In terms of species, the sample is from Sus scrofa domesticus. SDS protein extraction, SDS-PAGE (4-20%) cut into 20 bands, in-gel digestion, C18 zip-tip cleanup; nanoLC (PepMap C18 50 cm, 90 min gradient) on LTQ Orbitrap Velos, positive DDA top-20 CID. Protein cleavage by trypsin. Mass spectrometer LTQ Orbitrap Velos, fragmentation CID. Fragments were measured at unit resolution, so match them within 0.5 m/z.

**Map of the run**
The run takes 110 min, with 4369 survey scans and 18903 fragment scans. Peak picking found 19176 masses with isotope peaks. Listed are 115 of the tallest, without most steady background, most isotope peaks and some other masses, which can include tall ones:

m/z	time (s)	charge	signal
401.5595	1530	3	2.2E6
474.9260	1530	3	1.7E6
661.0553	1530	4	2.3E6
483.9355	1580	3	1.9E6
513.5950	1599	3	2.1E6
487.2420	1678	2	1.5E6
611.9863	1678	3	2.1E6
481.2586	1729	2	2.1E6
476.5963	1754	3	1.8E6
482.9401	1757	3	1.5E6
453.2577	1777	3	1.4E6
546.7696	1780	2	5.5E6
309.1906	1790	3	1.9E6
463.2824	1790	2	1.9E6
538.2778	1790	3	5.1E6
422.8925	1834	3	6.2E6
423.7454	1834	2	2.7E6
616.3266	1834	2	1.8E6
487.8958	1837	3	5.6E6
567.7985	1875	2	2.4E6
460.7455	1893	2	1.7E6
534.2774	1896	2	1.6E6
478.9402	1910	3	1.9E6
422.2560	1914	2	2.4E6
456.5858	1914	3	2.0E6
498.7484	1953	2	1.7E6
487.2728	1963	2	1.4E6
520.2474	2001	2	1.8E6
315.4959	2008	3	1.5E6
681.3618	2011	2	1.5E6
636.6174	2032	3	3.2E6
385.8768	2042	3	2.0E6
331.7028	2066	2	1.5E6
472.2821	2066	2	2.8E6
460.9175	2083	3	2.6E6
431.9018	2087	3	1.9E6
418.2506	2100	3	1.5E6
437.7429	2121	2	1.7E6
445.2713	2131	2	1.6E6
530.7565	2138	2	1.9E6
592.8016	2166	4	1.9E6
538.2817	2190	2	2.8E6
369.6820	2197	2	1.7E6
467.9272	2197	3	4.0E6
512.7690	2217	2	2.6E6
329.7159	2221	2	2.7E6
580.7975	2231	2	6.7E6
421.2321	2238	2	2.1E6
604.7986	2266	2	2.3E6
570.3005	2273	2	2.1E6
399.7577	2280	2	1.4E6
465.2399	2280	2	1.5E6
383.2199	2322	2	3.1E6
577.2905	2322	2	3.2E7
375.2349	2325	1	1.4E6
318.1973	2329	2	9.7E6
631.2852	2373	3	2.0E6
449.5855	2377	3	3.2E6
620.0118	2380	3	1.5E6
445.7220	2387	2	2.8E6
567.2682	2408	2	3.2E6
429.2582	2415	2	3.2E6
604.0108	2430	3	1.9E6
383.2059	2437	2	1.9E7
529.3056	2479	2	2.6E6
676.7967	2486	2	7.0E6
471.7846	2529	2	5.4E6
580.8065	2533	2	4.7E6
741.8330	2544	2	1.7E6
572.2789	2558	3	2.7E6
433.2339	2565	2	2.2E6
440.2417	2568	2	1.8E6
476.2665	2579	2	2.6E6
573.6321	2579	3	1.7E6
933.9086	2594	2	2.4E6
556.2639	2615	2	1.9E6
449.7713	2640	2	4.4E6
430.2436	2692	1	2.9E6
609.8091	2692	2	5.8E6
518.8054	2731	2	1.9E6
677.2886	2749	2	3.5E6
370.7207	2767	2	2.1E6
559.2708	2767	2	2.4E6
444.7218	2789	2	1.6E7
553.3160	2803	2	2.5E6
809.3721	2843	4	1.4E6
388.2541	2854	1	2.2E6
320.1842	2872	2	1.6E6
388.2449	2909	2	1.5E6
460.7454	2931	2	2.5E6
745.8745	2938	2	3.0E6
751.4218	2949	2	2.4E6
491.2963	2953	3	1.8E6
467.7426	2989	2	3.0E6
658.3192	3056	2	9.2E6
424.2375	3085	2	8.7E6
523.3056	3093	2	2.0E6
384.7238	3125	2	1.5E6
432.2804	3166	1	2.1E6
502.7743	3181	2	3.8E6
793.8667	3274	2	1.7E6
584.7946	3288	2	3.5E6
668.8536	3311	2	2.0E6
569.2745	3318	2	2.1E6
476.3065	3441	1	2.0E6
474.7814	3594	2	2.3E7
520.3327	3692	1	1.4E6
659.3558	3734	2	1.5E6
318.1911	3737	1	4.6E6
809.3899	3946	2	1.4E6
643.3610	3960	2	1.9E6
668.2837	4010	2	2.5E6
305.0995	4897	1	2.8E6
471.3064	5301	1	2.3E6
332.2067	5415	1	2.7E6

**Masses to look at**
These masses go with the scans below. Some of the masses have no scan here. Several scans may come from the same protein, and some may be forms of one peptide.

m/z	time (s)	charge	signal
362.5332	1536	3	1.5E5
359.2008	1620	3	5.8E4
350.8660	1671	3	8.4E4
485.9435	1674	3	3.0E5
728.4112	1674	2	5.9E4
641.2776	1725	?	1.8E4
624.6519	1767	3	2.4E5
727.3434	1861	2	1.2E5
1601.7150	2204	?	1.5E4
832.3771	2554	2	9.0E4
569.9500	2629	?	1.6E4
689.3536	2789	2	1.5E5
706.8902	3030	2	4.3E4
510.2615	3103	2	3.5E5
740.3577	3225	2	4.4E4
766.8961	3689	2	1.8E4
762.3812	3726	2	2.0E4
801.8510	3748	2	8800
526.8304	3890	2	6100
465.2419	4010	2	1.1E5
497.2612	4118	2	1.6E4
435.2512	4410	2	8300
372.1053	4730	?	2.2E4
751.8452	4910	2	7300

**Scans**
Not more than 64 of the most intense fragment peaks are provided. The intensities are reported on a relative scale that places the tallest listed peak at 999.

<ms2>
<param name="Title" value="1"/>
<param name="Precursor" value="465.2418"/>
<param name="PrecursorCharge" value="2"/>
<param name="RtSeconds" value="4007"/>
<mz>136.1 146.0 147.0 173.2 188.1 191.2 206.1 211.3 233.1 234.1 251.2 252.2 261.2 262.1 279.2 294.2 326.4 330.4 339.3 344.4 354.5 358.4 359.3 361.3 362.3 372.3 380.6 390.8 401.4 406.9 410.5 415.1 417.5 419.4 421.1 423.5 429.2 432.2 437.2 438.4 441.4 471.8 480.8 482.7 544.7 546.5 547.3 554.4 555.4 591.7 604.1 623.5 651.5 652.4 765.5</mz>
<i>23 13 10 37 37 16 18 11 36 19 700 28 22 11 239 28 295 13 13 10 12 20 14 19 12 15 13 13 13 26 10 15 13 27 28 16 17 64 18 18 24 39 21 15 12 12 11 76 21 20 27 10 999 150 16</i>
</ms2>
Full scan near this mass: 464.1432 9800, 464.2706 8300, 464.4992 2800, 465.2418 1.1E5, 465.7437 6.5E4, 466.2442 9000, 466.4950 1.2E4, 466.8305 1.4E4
Matched peaks:
136.1,imm. Y
251.2,a2
261.2,b2-18
279.2,b2
294.2,y2
326.4,y5^2
441.4,y3
554.4,y4
555.4,y4+i
651.5,y5
652.4,y5+i
Candidate peptides: {"DYPIFFK": 0.99}

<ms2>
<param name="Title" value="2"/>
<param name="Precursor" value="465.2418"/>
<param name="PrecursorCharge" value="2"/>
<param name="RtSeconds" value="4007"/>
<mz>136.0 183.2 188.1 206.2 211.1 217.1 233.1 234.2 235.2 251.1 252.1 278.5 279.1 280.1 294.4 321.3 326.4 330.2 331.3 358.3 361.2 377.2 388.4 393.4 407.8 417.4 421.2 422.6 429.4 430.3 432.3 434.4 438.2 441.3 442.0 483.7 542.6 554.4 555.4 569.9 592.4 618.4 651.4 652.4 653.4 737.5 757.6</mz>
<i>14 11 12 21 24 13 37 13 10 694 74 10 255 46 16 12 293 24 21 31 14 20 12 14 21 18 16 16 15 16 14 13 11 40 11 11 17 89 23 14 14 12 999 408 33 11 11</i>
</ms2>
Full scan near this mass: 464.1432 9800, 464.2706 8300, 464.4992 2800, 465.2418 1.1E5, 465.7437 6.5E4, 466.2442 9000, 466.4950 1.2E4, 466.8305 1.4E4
The same precursor as scan 1 and at about the same time. Shared peaks include that scan's b2, y3, y4, y5 and y5^2.
Matched peaks:
251.1,a2
279.1,b2
326.4,y5^2
358.3,b3-18
407.8,y6^2
441.3,y3
554.4,y4
555.4,y4+i
651.4,y5
652.4,y5+i
Candidate peptides: {"DYPIFFK": 0.99}

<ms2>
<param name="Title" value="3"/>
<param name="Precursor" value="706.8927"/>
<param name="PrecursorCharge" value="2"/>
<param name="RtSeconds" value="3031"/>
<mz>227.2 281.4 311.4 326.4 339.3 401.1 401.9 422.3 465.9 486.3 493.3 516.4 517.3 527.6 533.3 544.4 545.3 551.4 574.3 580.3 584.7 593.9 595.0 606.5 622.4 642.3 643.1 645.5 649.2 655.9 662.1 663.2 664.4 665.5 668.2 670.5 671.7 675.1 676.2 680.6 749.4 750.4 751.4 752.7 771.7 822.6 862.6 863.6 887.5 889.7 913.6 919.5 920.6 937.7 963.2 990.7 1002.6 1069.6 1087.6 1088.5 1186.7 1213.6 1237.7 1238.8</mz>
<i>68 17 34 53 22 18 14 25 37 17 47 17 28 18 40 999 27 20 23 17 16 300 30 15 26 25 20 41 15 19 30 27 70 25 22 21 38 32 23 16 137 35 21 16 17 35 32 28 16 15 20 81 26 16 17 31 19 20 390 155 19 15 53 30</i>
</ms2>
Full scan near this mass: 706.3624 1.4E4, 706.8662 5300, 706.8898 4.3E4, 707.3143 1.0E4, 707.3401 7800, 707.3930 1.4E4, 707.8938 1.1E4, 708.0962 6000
Matched peaks:
227.2,b2
326.4,b3
544.4,y11^2
593.9,y12^2
645.5,y6-17
664.4,b7
665.5,b7+i
749.4,y7
750.4,y7+i
919.5,y9
920.6,y9+i
990.7,y10
1069.6,y11-18
1087.6,y11
1088.5,y11+i
Candidate peptides: {"LLVPAGISEGETAR": 0.99}

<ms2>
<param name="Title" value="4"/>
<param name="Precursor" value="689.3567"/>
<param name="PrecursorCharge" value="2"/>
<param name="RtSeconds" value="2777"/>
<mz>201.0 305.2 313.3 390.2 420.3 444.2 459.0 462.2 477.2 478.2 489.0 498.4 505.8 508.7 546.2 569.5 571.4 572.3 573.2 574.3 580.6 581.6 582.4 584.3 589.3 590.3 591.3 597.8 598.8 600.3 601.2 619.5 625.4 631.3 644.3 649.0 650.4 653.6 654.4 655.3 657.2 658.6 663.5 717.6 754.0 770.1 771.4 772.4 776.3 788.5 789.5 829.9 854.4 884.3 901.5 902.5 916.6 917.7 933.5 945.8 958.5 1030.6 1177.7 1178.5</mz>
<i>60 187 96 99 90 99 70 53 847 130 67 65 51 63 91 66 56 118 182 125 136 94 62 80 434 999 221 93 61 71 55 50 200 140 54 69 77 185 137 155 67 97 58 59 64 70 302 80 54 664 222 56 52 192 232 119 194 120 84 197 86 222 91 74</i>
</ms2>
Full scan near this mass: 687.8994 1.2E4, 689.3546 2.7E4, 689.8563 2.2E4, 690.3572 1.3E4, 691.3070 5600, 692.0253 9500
Matched peaks:
201.0,b2
305.2,y3
420.3,y4
444.2,b4-18
459.0,y9^2
462.2,b4
477.2,y5
478.2,y5+i
572.3,b5-18 or y6-18
573.2,b5-17
589.3,y11^2
590.3,b5 or y6
771.4,b7-17
772.4,b7-17+i
788.5,y8
789.5,y8+i
901.5,b8
902.5,b8+i
916.6,y9
917.7,y9+i
958.5,b9
1030.6,y10
1177.7,y11
Candidate peptides: {"AEFNQVVLGDSAK": 0.99}

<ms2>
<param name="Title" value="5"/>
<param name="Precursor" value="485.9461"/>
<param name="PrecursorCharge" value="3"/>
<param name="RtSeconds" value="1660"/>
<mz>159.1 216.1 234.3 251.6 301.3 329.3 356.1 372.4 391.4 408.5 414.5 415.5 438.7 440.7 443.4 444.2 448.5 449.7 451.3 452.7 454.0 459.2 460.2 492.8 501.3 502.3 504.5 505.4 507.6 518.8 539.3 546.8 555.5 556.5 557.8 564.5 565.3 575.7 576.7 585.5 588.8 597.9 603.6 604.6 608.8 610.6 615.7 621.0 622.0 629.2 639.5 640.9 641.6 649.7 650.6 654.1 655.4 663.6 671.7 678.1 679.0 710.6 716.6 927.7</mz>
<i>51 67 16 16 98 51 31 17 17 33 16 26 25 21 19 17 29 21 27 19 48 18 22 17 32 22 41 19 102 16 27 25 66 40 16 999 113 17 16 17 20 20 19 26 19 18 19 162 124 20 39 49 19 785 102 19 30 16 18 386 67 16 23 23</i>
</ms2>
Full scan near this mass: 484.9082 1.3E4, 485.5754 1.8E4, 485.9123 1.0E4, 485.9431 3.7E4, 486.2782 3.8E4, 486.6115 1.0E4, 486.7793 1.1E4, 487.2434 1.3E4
Matched peaks:
159.1,b2
301.3,a4
329.3,b4
415.5,y8^2
501.3,y5
507.6,y10^2
564.5,y11^2
621.0,y12^2
649.7,y13^2
655.4,b14^2
678.1,y14^2
716.6,y7
Candidate peptides: {"TGGINSPLSKPAVSK": 0.90}

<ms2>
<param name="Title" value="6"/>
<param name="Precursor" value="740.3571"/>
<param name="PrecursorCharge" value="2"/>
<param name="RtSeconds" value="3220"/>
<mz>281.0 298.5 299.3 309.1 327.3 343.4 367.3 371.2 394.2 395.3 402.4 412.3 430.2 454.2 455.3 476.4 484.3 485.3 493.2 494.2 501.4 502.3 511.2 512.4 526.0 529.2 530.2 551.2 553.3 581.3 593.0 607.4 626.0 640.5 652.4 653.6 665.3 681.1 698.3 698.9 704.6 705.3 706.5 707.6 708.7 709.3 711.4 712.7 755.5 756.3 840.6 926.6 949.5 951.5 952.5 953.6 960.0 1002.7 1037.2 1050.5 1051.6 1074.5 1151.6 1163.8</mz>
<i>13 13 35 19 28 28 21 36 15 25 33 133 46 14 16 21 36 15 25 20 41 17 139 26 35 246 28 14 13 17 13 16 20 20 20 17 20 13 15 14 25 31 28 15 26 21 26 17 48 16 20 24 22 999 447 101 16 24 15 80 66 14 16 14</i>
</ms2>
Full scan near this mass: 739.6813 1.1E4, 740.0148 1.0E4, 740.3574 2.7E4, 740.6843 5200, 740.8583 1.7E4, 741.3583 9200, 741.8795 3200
Matched peaks:
412.3,b5-18
430.2,b5
476.4,y9^2
511.2,b6-18
529.2,b6
530.2,b6+i
553.3,y5
951.5,y9
952.5,y9+i
1050.5,y10
1051.6,y10+i
Candidate peptides: {"SDGGLVPVDSFSGSR": 0.99}

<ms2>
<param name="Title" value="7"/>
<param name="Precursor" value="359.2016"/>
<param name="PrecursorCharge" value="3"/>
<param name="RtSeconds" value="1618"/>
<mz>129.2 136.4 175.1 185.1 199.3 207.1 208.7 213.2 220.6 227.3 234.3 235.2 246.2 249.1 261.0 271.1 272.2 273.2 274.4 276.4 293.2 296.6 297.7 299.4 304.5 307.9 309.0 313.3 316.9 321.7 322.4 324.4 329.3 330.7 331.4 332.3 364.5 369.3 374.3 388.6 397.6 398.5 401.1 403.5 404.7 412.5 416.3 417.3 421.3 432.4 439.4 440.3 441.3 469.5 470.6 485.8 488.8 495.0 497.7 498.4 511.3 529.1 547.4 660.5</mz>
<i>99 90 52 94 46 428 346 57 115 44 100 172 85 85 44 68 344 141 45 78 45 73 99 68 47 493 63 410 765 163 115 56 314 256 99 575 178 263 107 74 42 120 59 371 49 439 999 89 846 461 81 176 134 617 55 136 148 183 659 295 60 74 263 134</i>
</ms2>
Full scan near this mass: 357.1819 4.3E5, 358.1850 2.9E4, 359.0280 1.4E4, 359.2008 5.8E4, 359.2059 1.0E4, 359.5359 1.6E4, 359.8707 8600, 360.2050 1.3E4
Matched peaks:
175.1,y1
208.7,y4^2
235.2,b2
272.2,y2
321.7,b6-18^2
329.3,y3
330.7,b6^2 or y9^3
374.3,b7^2
416.3,y4
417.3,y4+i
421.3,y8^2
495.0,y9^2
511.3,y5-18
547.4,b5
660.5,b6
Candidate peptides: {"SFKPSLSGPR": 0.99}

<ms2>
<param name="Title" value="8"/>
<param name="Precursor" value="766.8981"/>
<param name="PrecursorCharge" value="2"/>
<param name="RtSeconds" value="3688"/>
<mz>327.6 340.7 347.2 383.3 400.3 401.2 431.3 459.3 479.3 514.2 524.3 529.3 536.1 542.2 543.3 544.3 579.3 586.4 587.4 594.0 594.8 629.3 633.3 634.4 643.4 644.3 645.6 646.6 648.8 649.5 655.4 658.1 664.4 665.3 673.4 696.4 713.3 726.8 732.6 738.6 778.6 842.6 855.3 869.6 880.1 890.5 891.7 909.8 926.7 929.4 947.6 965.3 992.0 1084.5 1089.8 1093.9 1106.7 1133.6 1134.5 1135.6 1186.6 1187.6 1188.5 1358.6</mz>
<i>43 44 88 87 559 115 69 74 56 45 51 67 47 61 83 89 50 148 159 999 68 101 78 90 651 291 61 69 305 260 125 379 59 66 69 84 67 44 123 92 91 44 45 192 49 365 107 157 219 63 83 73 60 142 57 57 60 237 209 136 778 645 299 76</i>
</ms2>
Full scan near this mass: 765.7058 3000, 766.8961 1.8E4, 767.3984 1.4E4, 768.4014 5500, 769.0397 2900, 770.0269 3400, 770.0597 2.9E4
Matched peaks:
347.2,b3
383.3,y4-17
400.3,y4
401.2,y4+i
529.3,y5
579.3,a5
586.4,y6
594.0,y12^2
643.4,y7
644.3,y7+i
658.1,y13^2
664.4,b6
869.6,y9
890.5,b8
891.7,b8+i
926.7,y10
947.6,b9
1133.6,b11
1134.5,b11+i
1186.6,y12
1187.6,y12+i
Candidate peptides: {"AFQPYGLLGGEPGAR": 0.99}

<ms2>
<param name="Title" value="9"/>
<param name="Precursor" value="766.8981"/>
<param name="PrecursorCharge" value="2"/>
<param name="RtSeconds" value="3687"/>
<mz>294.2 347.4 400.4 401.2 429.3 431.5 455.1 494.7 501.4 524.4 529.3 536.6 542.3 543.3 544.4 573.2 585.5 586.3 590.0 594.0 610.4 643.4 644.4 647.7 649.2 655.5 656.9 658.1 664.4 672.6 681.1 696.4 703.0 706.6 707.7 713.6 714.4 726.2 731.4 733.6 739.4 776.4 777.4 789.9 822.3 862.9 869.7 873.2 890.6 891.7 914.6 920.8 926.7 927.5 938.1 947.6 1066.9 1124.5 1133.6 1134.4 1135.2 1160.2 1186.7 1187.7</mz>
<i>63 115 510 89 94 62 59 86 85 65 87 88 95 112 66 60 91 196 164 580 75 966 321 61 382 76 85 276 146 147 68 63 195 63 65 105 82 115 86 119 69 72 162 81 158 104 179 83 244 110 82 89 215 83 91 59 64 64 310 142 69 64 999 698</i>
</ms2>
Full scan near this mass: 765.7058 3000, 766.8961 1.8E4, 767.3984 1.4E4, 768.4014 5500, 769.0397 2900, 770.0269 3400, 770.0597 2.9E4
Same precursor as scan 8 and at about the same time. Recurring here: scan 8's y5, y6, y7, y9, y10, y12, y12^2 and y13^2.
Matched peaks:
347.4,b3
400.4,y4
529.3,y5
586.3,y6
594.0,y12^2
643.4,y7
644.4,y7+i
649.2,y13-18^2
658.1,y13^2
664.4,b6
731.4,y14^2
739.4,y8-17
777.4,b7
869.7,y9
890.6,b8
891.7,b8+i
926.7,y10
927.5,y10+i
947.6,b9
1133.6,b11
1186.7,y12
1187.7,y12+i
Candidate peptides: {"AFQPYGLLGGEPGAR": 0.99}

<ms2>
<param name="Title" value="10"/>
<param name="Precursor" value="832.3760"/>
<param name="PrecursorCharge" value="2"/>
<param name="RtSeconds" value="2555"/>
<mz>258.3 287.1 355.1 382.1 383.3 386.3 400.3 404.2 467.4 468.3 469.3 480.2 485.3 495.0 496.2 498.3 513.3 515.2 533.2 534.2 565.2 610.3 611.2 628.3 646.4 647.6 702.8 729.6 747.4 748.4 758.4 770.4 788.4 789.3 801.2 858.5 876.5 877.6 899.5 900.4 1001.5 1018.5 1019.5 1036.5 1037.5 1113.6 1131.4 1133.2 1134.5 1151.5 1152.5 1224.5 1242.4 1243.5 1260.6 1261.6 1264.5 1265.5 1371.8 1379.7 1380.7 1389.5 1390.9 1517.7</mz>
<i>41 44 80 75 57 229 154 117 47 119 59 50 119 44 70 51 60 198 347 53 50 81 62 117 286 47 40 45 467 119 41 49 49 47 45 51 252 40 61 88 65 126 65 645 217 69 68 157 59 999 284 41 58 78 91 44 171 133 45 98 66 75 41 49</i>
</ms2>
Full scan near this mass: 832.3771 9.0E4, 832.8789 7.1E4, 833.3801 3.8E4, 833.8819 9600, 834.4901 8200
Matched peaks:
382.1,b4-18
386.3,y3-18
400.3,b4
404.2,y3
485.3,a5
496.2,b5-17
513.3,b5
515.2,y4-18
533.2,y4
534.2,y4+i
610.3,b6-18
628.3,b6
646.4,y5
647.6,y5+i
747.4,y6
748.4,y6+i
770.4,b7-18
788.4,b7
858.5,y7-18
876.5,y7
877.6,y7+i
899.5,b8-18
900.4,b8-17
1001.5,b9-17
1018.5,b9
1036.5,y8
1037.5,y8+i
1113.6,b10-18
1131.4,b10
1134.5,y9-17
1151.5,y9
1152.5,y9+i
1243.5,b11-17
1260.6,b11
1261.6,b11+i
1264.5,y10
1265.5,y10+i
1379.7,y11
1380.7,y11+i
1389.5,b12
1517.7,b13
Candidate peptides: {"LGNDLDC(cam)ETLEEQK": 0.99}

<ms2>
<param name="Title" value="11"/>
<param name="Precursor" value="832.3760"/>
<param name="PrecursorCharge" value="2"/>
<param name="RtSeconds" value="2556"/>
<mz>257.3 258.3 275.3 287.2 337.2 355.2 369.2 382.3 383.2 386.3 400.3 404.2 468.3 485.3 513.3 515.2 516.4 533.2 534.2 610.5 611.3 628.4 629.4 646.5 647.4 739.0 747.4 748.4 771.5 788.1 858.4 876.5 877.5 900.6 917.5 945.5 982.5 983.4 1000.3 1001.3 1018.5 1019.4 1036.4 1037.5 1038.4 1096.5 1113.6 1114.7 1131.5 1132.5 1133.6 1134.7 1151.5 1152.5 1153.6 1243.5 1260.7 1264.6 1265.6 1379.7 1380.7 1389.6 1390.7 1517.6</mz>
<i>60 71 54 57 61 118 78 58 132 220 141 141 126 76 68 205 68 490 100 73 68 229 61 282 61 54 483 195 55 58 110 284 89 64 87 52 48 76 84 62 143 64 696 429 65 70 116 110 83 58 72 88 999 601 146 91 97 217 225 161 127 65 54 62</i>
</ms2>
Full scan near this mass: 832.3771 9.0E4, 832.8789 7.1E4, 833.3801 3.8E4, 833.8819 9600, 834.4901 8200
Same precursor as scan 10 and at about the same time. Shared peaks include scan 10's y4, y5, y6, y7, y8, y9, y10 and y11.
Matched peaks:
258.3,y2-17
275.3,y2
382.3,b4-18
383.2,b4-17
386.3,y3-18
400.3,b4
404.2,y3
485.3,a5
513.3,b5
515.2,y4-18
533.2,y4
534.2,y4+i
610.5,b6-18
628.4,b6
646.5,y5
647.4,y5+i
747.4,y6
748.4,y6+i
858.4,y7-18
876.5,y7
877.5,y7+i
917.5,b8
1018.5,b9 or y8-18
1036.4,y8
1037.5,y8+i
1113.6,b10-18
1131.5,b10
1132.5,b10+i
1133.6,y9-18
1151.5,y9
1152.5,y9+i
1243.5,b11-17
1260.7,b11
1264.6,y10
1379.7,y11
1380.7,y11+i
1389.6,b12
1390.7,b12+i
1517.6,b13
Candidate peptides: {"LGNDLDC(cam)ETLEEQK": 0.99}

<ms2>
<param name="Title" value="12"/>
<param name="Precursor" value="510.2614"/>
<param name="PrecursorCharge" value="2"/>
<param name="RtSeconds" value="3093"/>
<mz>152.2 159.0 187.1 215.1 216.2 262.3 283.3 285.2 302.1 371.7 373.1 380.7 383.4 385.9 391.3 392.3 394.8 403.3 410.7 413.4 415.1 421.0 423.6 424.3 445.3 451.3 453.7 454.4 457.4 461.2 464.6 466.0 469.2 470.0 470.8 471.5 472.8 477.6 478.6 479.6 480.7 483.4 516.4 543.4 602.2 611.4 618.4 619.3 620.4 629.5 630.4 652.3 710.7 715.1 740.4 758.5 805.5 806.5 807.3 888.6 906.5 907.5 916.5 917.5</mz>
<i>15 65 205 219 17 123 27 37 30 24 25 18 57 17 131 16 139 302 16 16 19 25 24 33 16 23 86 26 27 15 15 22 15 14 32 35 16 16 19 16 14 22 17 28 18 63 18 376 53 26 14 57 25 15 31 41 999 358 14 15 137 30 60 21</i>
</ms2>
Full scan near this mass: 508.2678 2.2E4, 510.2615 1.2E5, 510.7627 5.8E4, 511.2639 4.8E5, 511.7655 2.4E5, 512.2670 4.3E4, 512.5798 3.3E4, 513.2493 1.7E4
Matched peaks:
159.0,imm. W
187.1,a2
215.1,b2
262.3,y2
383.4,b3-18
391.3,y3
392.3,y3+i
403.3,y6^2
453.7,y7^2
611.4,b5-18
619.3,y5
620.4,y5+i
629.5,b5
630.4,b5+i
740.4,b6-18
758.5,b6
805.5,y6
806.5,y6+i
906.5,y7
907.5,y7+i
Candidate peptides: {"ITWDLESR": 0.99}

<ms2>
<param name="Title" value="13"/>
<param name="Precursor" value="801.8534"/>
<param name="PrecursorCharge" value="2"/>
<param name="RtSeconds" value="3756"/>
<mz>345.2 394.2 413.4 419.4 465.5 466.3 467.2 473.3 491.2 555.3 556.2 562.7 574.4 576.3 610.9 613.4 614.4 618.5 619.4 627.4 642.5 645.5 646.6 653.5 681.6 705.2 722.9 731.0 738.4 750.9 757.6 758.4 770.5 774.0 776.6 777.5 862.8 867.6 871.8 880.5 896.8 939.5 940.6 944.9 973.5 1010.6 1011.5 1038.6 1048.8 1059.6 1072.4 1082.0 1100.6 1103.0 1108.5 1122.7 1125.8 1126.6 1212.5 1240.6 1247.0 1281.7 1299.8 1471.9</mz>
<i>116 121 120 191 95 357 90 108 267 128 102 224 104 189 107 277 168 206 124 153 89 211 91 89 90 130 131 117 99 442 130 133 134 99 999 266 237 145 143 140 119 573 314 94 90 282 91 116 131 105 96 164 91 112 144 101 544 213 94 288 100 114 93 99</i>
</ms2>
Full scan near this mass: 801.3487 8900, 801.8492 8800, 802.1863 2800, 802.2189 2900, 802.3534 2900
Matched peaks: no assignments
Candidate peptides: none found

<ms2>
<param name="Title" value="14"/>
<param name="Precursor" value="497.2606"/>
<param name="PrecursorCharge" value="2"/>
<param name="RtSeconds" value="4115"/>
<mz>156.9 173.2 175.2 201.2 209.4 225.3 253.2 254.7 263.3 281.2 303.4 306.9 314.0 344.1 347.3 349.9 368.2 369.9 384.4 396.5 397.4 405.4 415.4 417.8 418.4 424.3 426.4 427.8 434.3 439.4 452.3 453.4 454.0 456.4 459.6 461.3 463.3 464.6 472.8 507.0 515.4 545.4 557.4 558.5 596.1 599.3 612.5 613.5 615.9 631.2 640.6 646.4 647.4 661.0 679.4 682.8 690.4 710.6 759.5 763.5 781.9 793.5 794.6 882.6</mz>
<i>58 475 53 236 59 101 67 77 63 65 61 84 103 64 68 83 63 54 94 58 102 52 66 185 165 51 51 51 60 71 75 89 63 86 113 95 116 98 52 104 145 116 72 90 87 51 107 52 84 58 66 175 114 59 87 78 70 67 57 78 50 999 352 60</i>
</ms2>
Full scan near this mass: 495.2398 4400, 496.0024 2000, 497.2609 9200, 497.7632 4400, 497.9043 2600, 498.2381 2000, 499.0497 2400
Matched peaks:
173.2,a2
175.2,y1
201.2,b2
397.4,y6^2
418.4,y3
463.3,b4
646.4,y5
793.5,y6
794.6,y6+i
Candidate peptides: {"TVFDIWGR": 0.98}

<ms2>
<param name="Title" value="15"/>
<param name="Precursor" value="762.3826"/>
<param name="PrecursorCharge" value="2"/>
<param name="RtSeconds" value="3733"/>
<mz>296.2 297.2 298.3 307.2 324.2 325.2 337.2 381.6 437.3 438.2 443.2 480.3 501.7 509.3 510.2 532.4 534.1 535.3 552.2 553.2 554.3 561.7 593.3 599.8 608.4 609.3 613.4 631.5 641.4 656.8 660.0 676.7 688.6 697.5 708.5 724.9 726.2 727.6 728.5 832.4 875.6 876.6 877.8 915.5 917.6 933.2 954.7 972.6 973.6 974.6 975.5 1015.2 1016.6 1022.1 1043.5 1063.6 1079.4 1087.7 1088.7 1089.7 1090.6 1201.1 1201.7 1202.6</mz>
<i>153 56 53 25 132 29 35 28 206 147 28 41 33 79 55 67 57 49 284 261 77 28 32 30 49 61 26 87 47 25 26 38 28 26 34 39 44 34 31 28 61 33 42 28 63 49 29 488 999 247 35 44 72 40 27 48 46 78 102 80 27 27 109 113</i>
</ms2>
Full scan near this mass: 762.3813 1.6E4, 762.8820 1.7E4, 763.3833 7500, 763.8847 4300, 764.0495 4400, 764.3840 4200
Matched peaks:
296.2,a2
324.2,b2
437.3,b3
509.3,y4
552.2,b4
608.4,y5
875.6,y8
876.6,y8+i
972.6,y9
1087.7,y10
Candidate peptides: {"C(cam)YLDPPAVVSFQK": 0.99}

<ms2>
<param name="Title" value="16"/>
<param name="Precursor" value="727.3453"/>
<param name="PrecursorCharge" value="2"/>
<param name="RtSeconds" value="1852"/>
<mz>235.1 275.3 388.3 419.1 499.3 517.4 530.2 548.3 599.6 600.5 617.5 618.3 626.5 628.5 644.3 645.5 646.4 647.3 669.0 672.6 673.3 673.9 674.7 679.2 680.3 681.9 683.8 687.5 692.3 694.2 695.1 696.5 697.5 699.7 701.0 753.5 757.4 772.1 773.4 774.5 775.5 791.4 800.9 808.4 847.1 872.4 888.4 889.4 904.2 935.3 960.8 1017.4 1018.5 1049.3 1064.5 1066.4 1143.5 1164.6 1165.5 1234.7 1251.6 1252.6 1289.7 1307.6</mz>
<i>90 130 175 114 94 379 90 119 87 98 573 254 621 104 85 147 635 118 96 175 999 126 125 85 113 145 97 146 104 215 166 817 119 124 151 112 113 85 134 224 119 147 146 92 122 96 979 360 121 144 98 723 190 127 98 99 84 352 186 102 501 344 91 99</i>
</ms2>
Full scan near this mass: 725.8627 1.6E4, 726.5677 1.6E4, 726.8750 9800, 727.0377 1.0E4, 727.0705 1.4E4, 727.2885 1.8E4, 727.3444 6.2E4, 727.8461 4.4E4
Matched peaks:
275.3,y2
388.3,y3
499.3,y4-18
517.4,y4
548.3,b5-18
617.5,y10-18^2
626.5,y10^2
646.4,y5
647.3,y5+i
680.3,b6
757.4,y6-17
774.5,y6
775.5,y6+i
791.4,b7-17
808.4,b7
888.4,y7
889.4,y7+i
1017.4,y8
1018.5,y8+i
1066.4,b9
1164.6,y9
1165.5,y9+i
1251.6,y10
1252.6,y10+i
1289.7,b11-18
1307.6,b11
Candidate peptides: {"TTSFENQEELQK": 0.99}

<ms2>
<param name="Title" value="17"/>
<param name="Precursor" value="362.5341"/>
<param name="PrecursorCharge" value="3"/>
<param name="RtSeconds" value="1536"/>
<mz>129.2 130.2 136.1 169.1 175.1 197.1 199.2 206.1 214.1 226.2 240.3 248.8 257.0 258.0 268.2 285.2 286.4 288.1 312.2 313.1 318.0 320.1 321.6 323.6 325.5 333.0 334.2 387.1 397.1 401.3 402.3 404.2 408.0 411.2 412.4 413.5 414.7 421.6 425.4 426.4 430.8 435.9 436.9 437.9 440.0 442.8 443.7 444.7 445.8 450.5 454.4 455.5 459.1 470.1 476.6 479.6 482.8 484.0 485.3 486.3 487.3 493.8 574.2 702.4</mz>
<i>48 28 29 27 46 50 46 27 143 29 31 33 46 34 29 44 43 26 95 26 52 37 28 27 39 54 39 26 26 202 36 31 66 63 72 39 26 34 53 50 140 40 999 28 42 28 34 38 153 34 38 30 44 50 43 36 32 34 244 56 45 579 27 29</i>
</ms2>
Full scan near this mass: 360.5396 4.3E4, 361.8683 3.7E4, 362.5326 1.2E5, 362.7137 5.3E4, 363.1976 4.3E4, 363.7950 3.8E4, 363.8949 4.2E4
Matched peaks:
136.1,imm. Y
175.1,y1
214.1,b2
285.2,b3
312.2,y2
401.3,y6^2
411.2,y3
436.9,y7^2
493.8,y8^2
574.2,y4
702.4,y5
Candidate peptides: {"VNAVQYVHR": 0.99}

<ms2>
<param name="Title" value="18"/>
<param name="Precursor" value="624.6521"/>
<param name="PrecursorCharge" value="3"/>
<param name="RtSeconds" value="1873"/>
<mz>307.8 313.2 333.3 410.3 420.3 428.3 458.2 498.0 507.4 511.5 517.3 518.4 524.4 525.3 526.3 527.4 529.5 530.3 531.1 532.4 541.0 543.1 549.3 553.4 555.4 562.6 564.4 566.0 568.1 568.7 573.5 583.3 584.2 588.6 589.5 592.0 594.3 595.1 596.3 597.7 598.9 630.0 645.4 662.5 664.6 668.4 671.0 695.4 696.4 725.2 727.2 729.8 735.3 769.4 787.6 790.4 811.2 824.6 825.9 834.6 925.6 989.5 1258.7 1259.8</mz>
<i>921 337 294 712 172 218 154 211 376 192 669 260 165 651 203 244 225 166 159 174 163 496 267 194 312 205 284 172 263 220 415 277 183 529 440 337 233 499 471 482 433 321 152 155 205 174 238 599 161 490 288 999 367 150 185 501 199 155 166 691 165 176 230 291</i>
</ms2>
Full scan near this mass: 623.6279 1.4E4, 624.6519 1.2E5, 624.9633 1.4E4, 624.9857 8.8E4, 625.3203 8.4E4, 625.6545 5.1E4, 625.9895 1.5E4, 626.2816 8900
Matched peaks: no assignments
Candidate peptides: no reliable match

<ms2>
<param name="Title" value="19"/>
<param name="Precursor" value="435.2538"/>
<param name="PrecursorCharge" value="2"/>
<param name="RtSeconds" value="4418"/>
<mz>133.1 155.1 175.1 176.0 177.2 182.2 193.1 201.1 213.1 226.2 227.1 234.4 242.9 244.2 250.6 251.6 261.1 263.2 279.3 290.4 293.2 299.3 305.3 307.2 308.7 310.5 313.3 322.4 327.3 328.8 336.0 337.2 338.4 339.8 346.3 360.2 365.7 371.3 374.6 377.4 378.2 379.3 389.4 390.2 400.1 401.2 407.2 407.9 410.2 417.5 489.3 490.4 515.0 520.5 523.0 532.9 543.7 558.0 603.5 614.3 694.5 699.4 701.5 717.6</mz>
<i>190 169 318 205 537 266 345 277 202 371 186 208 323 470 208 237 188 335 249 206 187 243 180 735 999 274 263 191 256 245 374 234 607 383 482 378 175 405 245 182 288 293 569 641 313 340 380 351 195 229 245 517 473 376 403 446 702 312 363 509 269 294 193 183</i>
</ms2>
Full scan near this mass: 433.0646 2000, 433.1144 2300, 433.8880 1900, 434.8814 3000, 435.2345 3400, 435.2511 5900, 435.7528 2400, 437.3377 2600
Matched peaks: no assignments
Candidate peptides: no peptide assigned

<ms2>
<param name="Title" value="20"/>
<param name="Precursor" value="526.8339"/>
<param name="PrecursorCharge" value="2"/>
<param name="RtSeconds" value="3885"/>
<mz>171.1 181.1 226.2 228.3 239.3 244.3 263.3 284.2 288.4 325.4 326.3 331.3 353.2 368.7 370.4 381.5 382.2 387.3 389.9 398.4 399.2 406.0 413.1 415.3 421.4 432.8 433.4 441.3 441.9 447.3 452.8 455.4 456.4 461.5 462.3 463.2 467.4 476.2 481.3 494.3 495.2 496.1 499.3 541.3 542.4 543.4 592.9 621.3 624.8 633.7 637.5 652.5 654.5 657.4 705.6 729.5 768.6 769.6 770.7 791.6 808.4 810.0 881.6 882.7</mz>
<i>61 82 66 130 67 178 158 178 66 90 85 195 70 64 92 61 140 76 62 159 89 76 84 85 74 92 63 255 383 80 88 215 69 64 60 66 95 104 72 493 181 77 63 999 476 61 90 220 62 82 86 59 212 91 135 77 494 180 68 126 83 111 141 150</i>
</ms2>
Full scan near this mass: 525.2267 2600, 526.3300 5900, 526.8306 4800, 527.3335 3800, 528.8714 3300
Matched peaks:
171.1,b2
226.2,y2-18
244.3,y2
284.2,b3
331.3,y3
370.4,a4
398.4,b4
494.3,b5-17
495.2,b5-17+i
541.3,y5
542.4,y5+i
637.5,y6-17
654.5,y6
768.6,y7
769.6,y7+i
791.6,b8-17
881.6,y8
Candidate peptides: {"GLLNLPLSPK as its M+1 isotope": 0.99}

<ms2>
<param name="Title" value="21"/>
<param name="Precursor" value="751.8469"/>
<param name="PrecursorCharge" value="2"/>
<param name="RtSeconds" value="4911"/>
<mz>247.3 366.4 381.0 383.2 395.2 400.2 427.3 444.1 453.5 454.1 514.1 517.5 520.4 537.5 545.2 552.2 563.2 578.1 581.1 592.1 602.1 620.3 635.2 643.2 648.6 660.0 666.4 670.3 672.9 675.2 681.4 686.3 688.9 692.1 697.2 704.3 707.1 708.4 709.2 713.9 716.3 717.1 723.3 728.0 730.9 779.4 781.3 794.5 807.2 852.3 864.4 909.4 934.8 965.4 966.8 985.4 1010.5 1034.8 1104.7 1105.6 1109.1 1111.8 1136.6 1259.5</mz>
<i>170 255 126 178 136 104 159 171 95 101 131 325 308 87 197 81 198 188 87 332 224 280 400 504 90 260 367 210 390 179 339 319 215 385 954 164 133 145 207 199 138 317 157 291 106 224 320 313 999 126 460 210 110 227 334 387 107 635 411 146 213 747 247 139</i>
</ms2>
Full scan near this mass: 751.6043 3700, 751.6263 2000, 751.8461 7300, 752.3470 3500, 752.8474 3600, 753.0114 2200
Matched peaks: no assignments
Candidate peptides: none found

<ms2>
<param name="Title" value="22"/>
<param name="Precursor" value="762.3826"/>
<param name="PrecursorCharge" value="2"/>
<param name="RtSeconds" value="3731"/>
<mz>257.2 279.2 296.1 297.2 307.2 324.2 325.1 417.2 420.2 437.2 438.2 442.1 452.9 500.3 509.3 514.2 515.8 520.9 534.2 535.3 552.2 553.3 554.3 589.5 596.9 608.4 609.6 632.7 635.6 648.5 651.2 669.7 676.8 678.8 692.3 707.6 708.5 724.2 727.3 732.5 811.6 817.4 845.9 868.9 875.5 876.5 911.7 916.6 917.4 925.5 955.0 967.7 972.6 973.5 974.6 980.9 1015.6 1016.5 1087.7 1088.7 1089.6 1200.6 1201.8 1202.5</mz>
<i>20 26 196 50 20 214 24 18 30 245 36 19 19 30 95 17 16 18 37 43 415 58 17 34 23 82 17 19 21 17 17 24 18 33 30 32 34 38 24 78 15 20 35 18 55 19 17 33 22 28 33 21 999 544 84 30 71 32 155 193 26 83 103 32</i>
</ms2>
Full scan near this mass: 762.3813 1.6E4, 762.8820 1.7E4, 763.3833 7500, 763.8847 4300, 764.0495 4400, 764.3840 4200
The same precursor as scan 15 and at about the same time. Shared peaks include that scan's b2, b3, b4, y4, y5, y8, y9 and y10.
Matched peaks:
257.2,y2-18
296.1,a2
324.2,b2
420.2,b3-17
437.2,b3
438.2,b3+i
509.3,y4
534.2,b4-18
552.2,b4
553.3,b4+i
608.4,y5
707.6,y6
817.4,b7
875.5,y8
876.5,y8+i
916.6,b8
917.4,b8+i
972.6,y9
973.5,y9+i
1015.6,b9
1016.5,b9+i
1087.7,y10
1200.6,y11
Candidate peptides: {"C(cam)YLDPPAVVSFQK": 0.99}

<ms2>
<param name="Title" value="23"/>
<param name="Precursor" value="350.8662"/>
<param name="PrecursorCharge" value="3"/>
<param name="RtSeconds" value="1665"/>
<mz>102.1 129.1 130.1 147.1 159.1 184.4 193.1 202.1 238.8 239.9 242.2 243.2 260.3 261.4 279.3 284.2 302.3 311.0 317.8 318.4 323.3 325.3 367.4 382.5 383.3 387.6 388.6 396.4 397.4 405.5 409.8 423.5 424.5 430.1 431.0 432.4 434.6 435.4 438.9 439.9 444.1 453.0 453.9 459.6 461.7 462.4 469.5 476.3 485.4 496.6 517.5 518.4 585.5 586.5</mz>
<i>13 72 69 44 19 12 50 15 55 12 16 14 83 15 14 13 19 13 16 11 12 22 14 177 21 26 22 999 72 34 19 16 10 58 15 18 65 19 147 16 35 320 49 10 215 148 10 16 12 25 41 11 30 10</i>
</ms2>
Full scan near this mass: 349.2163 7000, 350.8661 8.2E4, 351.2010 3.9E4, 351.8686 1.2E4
Matched peaks:
147.1,y1
260.3,y2 or b2
396.4,y6^2 or b6^2
453.0,b7^2
461.7,y7^2
Candidate peptides: {"QMKM(ox)KQIK": 0.40, "QM(ox)KMKQIK": 0.40, "none of these": 0.20}
The doubt is over which residue is modified.

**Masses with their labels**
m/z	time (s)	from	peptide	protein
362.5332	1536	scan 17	VNAVQYVHR	CFAP70
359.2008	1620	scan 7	SFKPSLSGPR	Stabilizer of axonemal microtubules 1 (A0A8D1TH90)
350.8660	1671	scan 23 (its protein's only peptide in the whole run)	QMKM(ox)KQIK (only a guess)	CCDC47, if the peptide is right (rests on one peptide)
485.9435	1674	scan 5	TGGINSPLSKPAVSK	CFAP70
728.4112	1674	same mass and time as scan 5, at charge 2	TGGINSPLSKPAVSK	CFAP70
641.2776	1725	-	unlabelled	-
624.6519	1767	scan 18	unlabelled	-
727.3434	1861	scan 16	TTSFENQEELQK	CFAP70
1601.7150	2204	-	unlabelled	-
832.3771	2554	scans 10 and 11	LGNDLDC(cam)ETLEEQK	CFAP70
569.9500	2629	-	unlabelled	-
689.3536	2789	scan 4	AEFNQVVLGDSAK	CFAP70
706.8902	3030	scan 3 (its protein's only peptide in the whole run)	LLVPAGISEGETAR	AK8 (rests on one peptide)
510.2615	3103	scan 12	ITWDLESR	CFAP70
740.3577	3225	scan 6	SDGGLVPVDSFSGSR	5-oxoprolinase, ATP-hydrolysing (A0A8D0V9D6)
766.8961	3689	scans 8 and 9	AFQPYGLLGGEPGAR	5-oxoprolinase, ATP-hydrolysing (A0A8D0V9D6)
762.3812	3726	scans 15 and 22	C(cam)YLDPPAVVSFQK	CFAP70
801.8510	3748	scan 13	unlabelled	-
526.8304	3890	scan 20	GLLNLPLSPK as its M+1 isotope	CCDC7
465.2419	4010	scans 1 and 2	DYPIFFK	CFAP70
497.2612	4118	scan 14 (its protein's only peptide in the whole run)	TVFDIWGR	PNPLA7 (rests on one peptide)
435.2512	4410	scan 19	unlabelled	-
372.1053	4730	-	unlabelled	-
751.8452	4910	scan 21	unlabelled	-

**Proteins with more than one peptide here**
- Scans 1, 2, 4, 5, 10, 11, 12, 15, 16, 17 and 22: 8 peptides of Cilia and flagella associated protein 70 (CFAP70, F1SU68). These scans cover residues 35-47, 202-208, 276-296, 392-406, 537-550, 585-596 and 905-913 of its 1120 residues.
- Scans 6, 8 and 9: 2 peptides of 5-oxoprolinase, ATP-hydrolysing (A0A8D0V9D6). These scans cover residues 548-562 and 1478-1492 of its 1566 residues.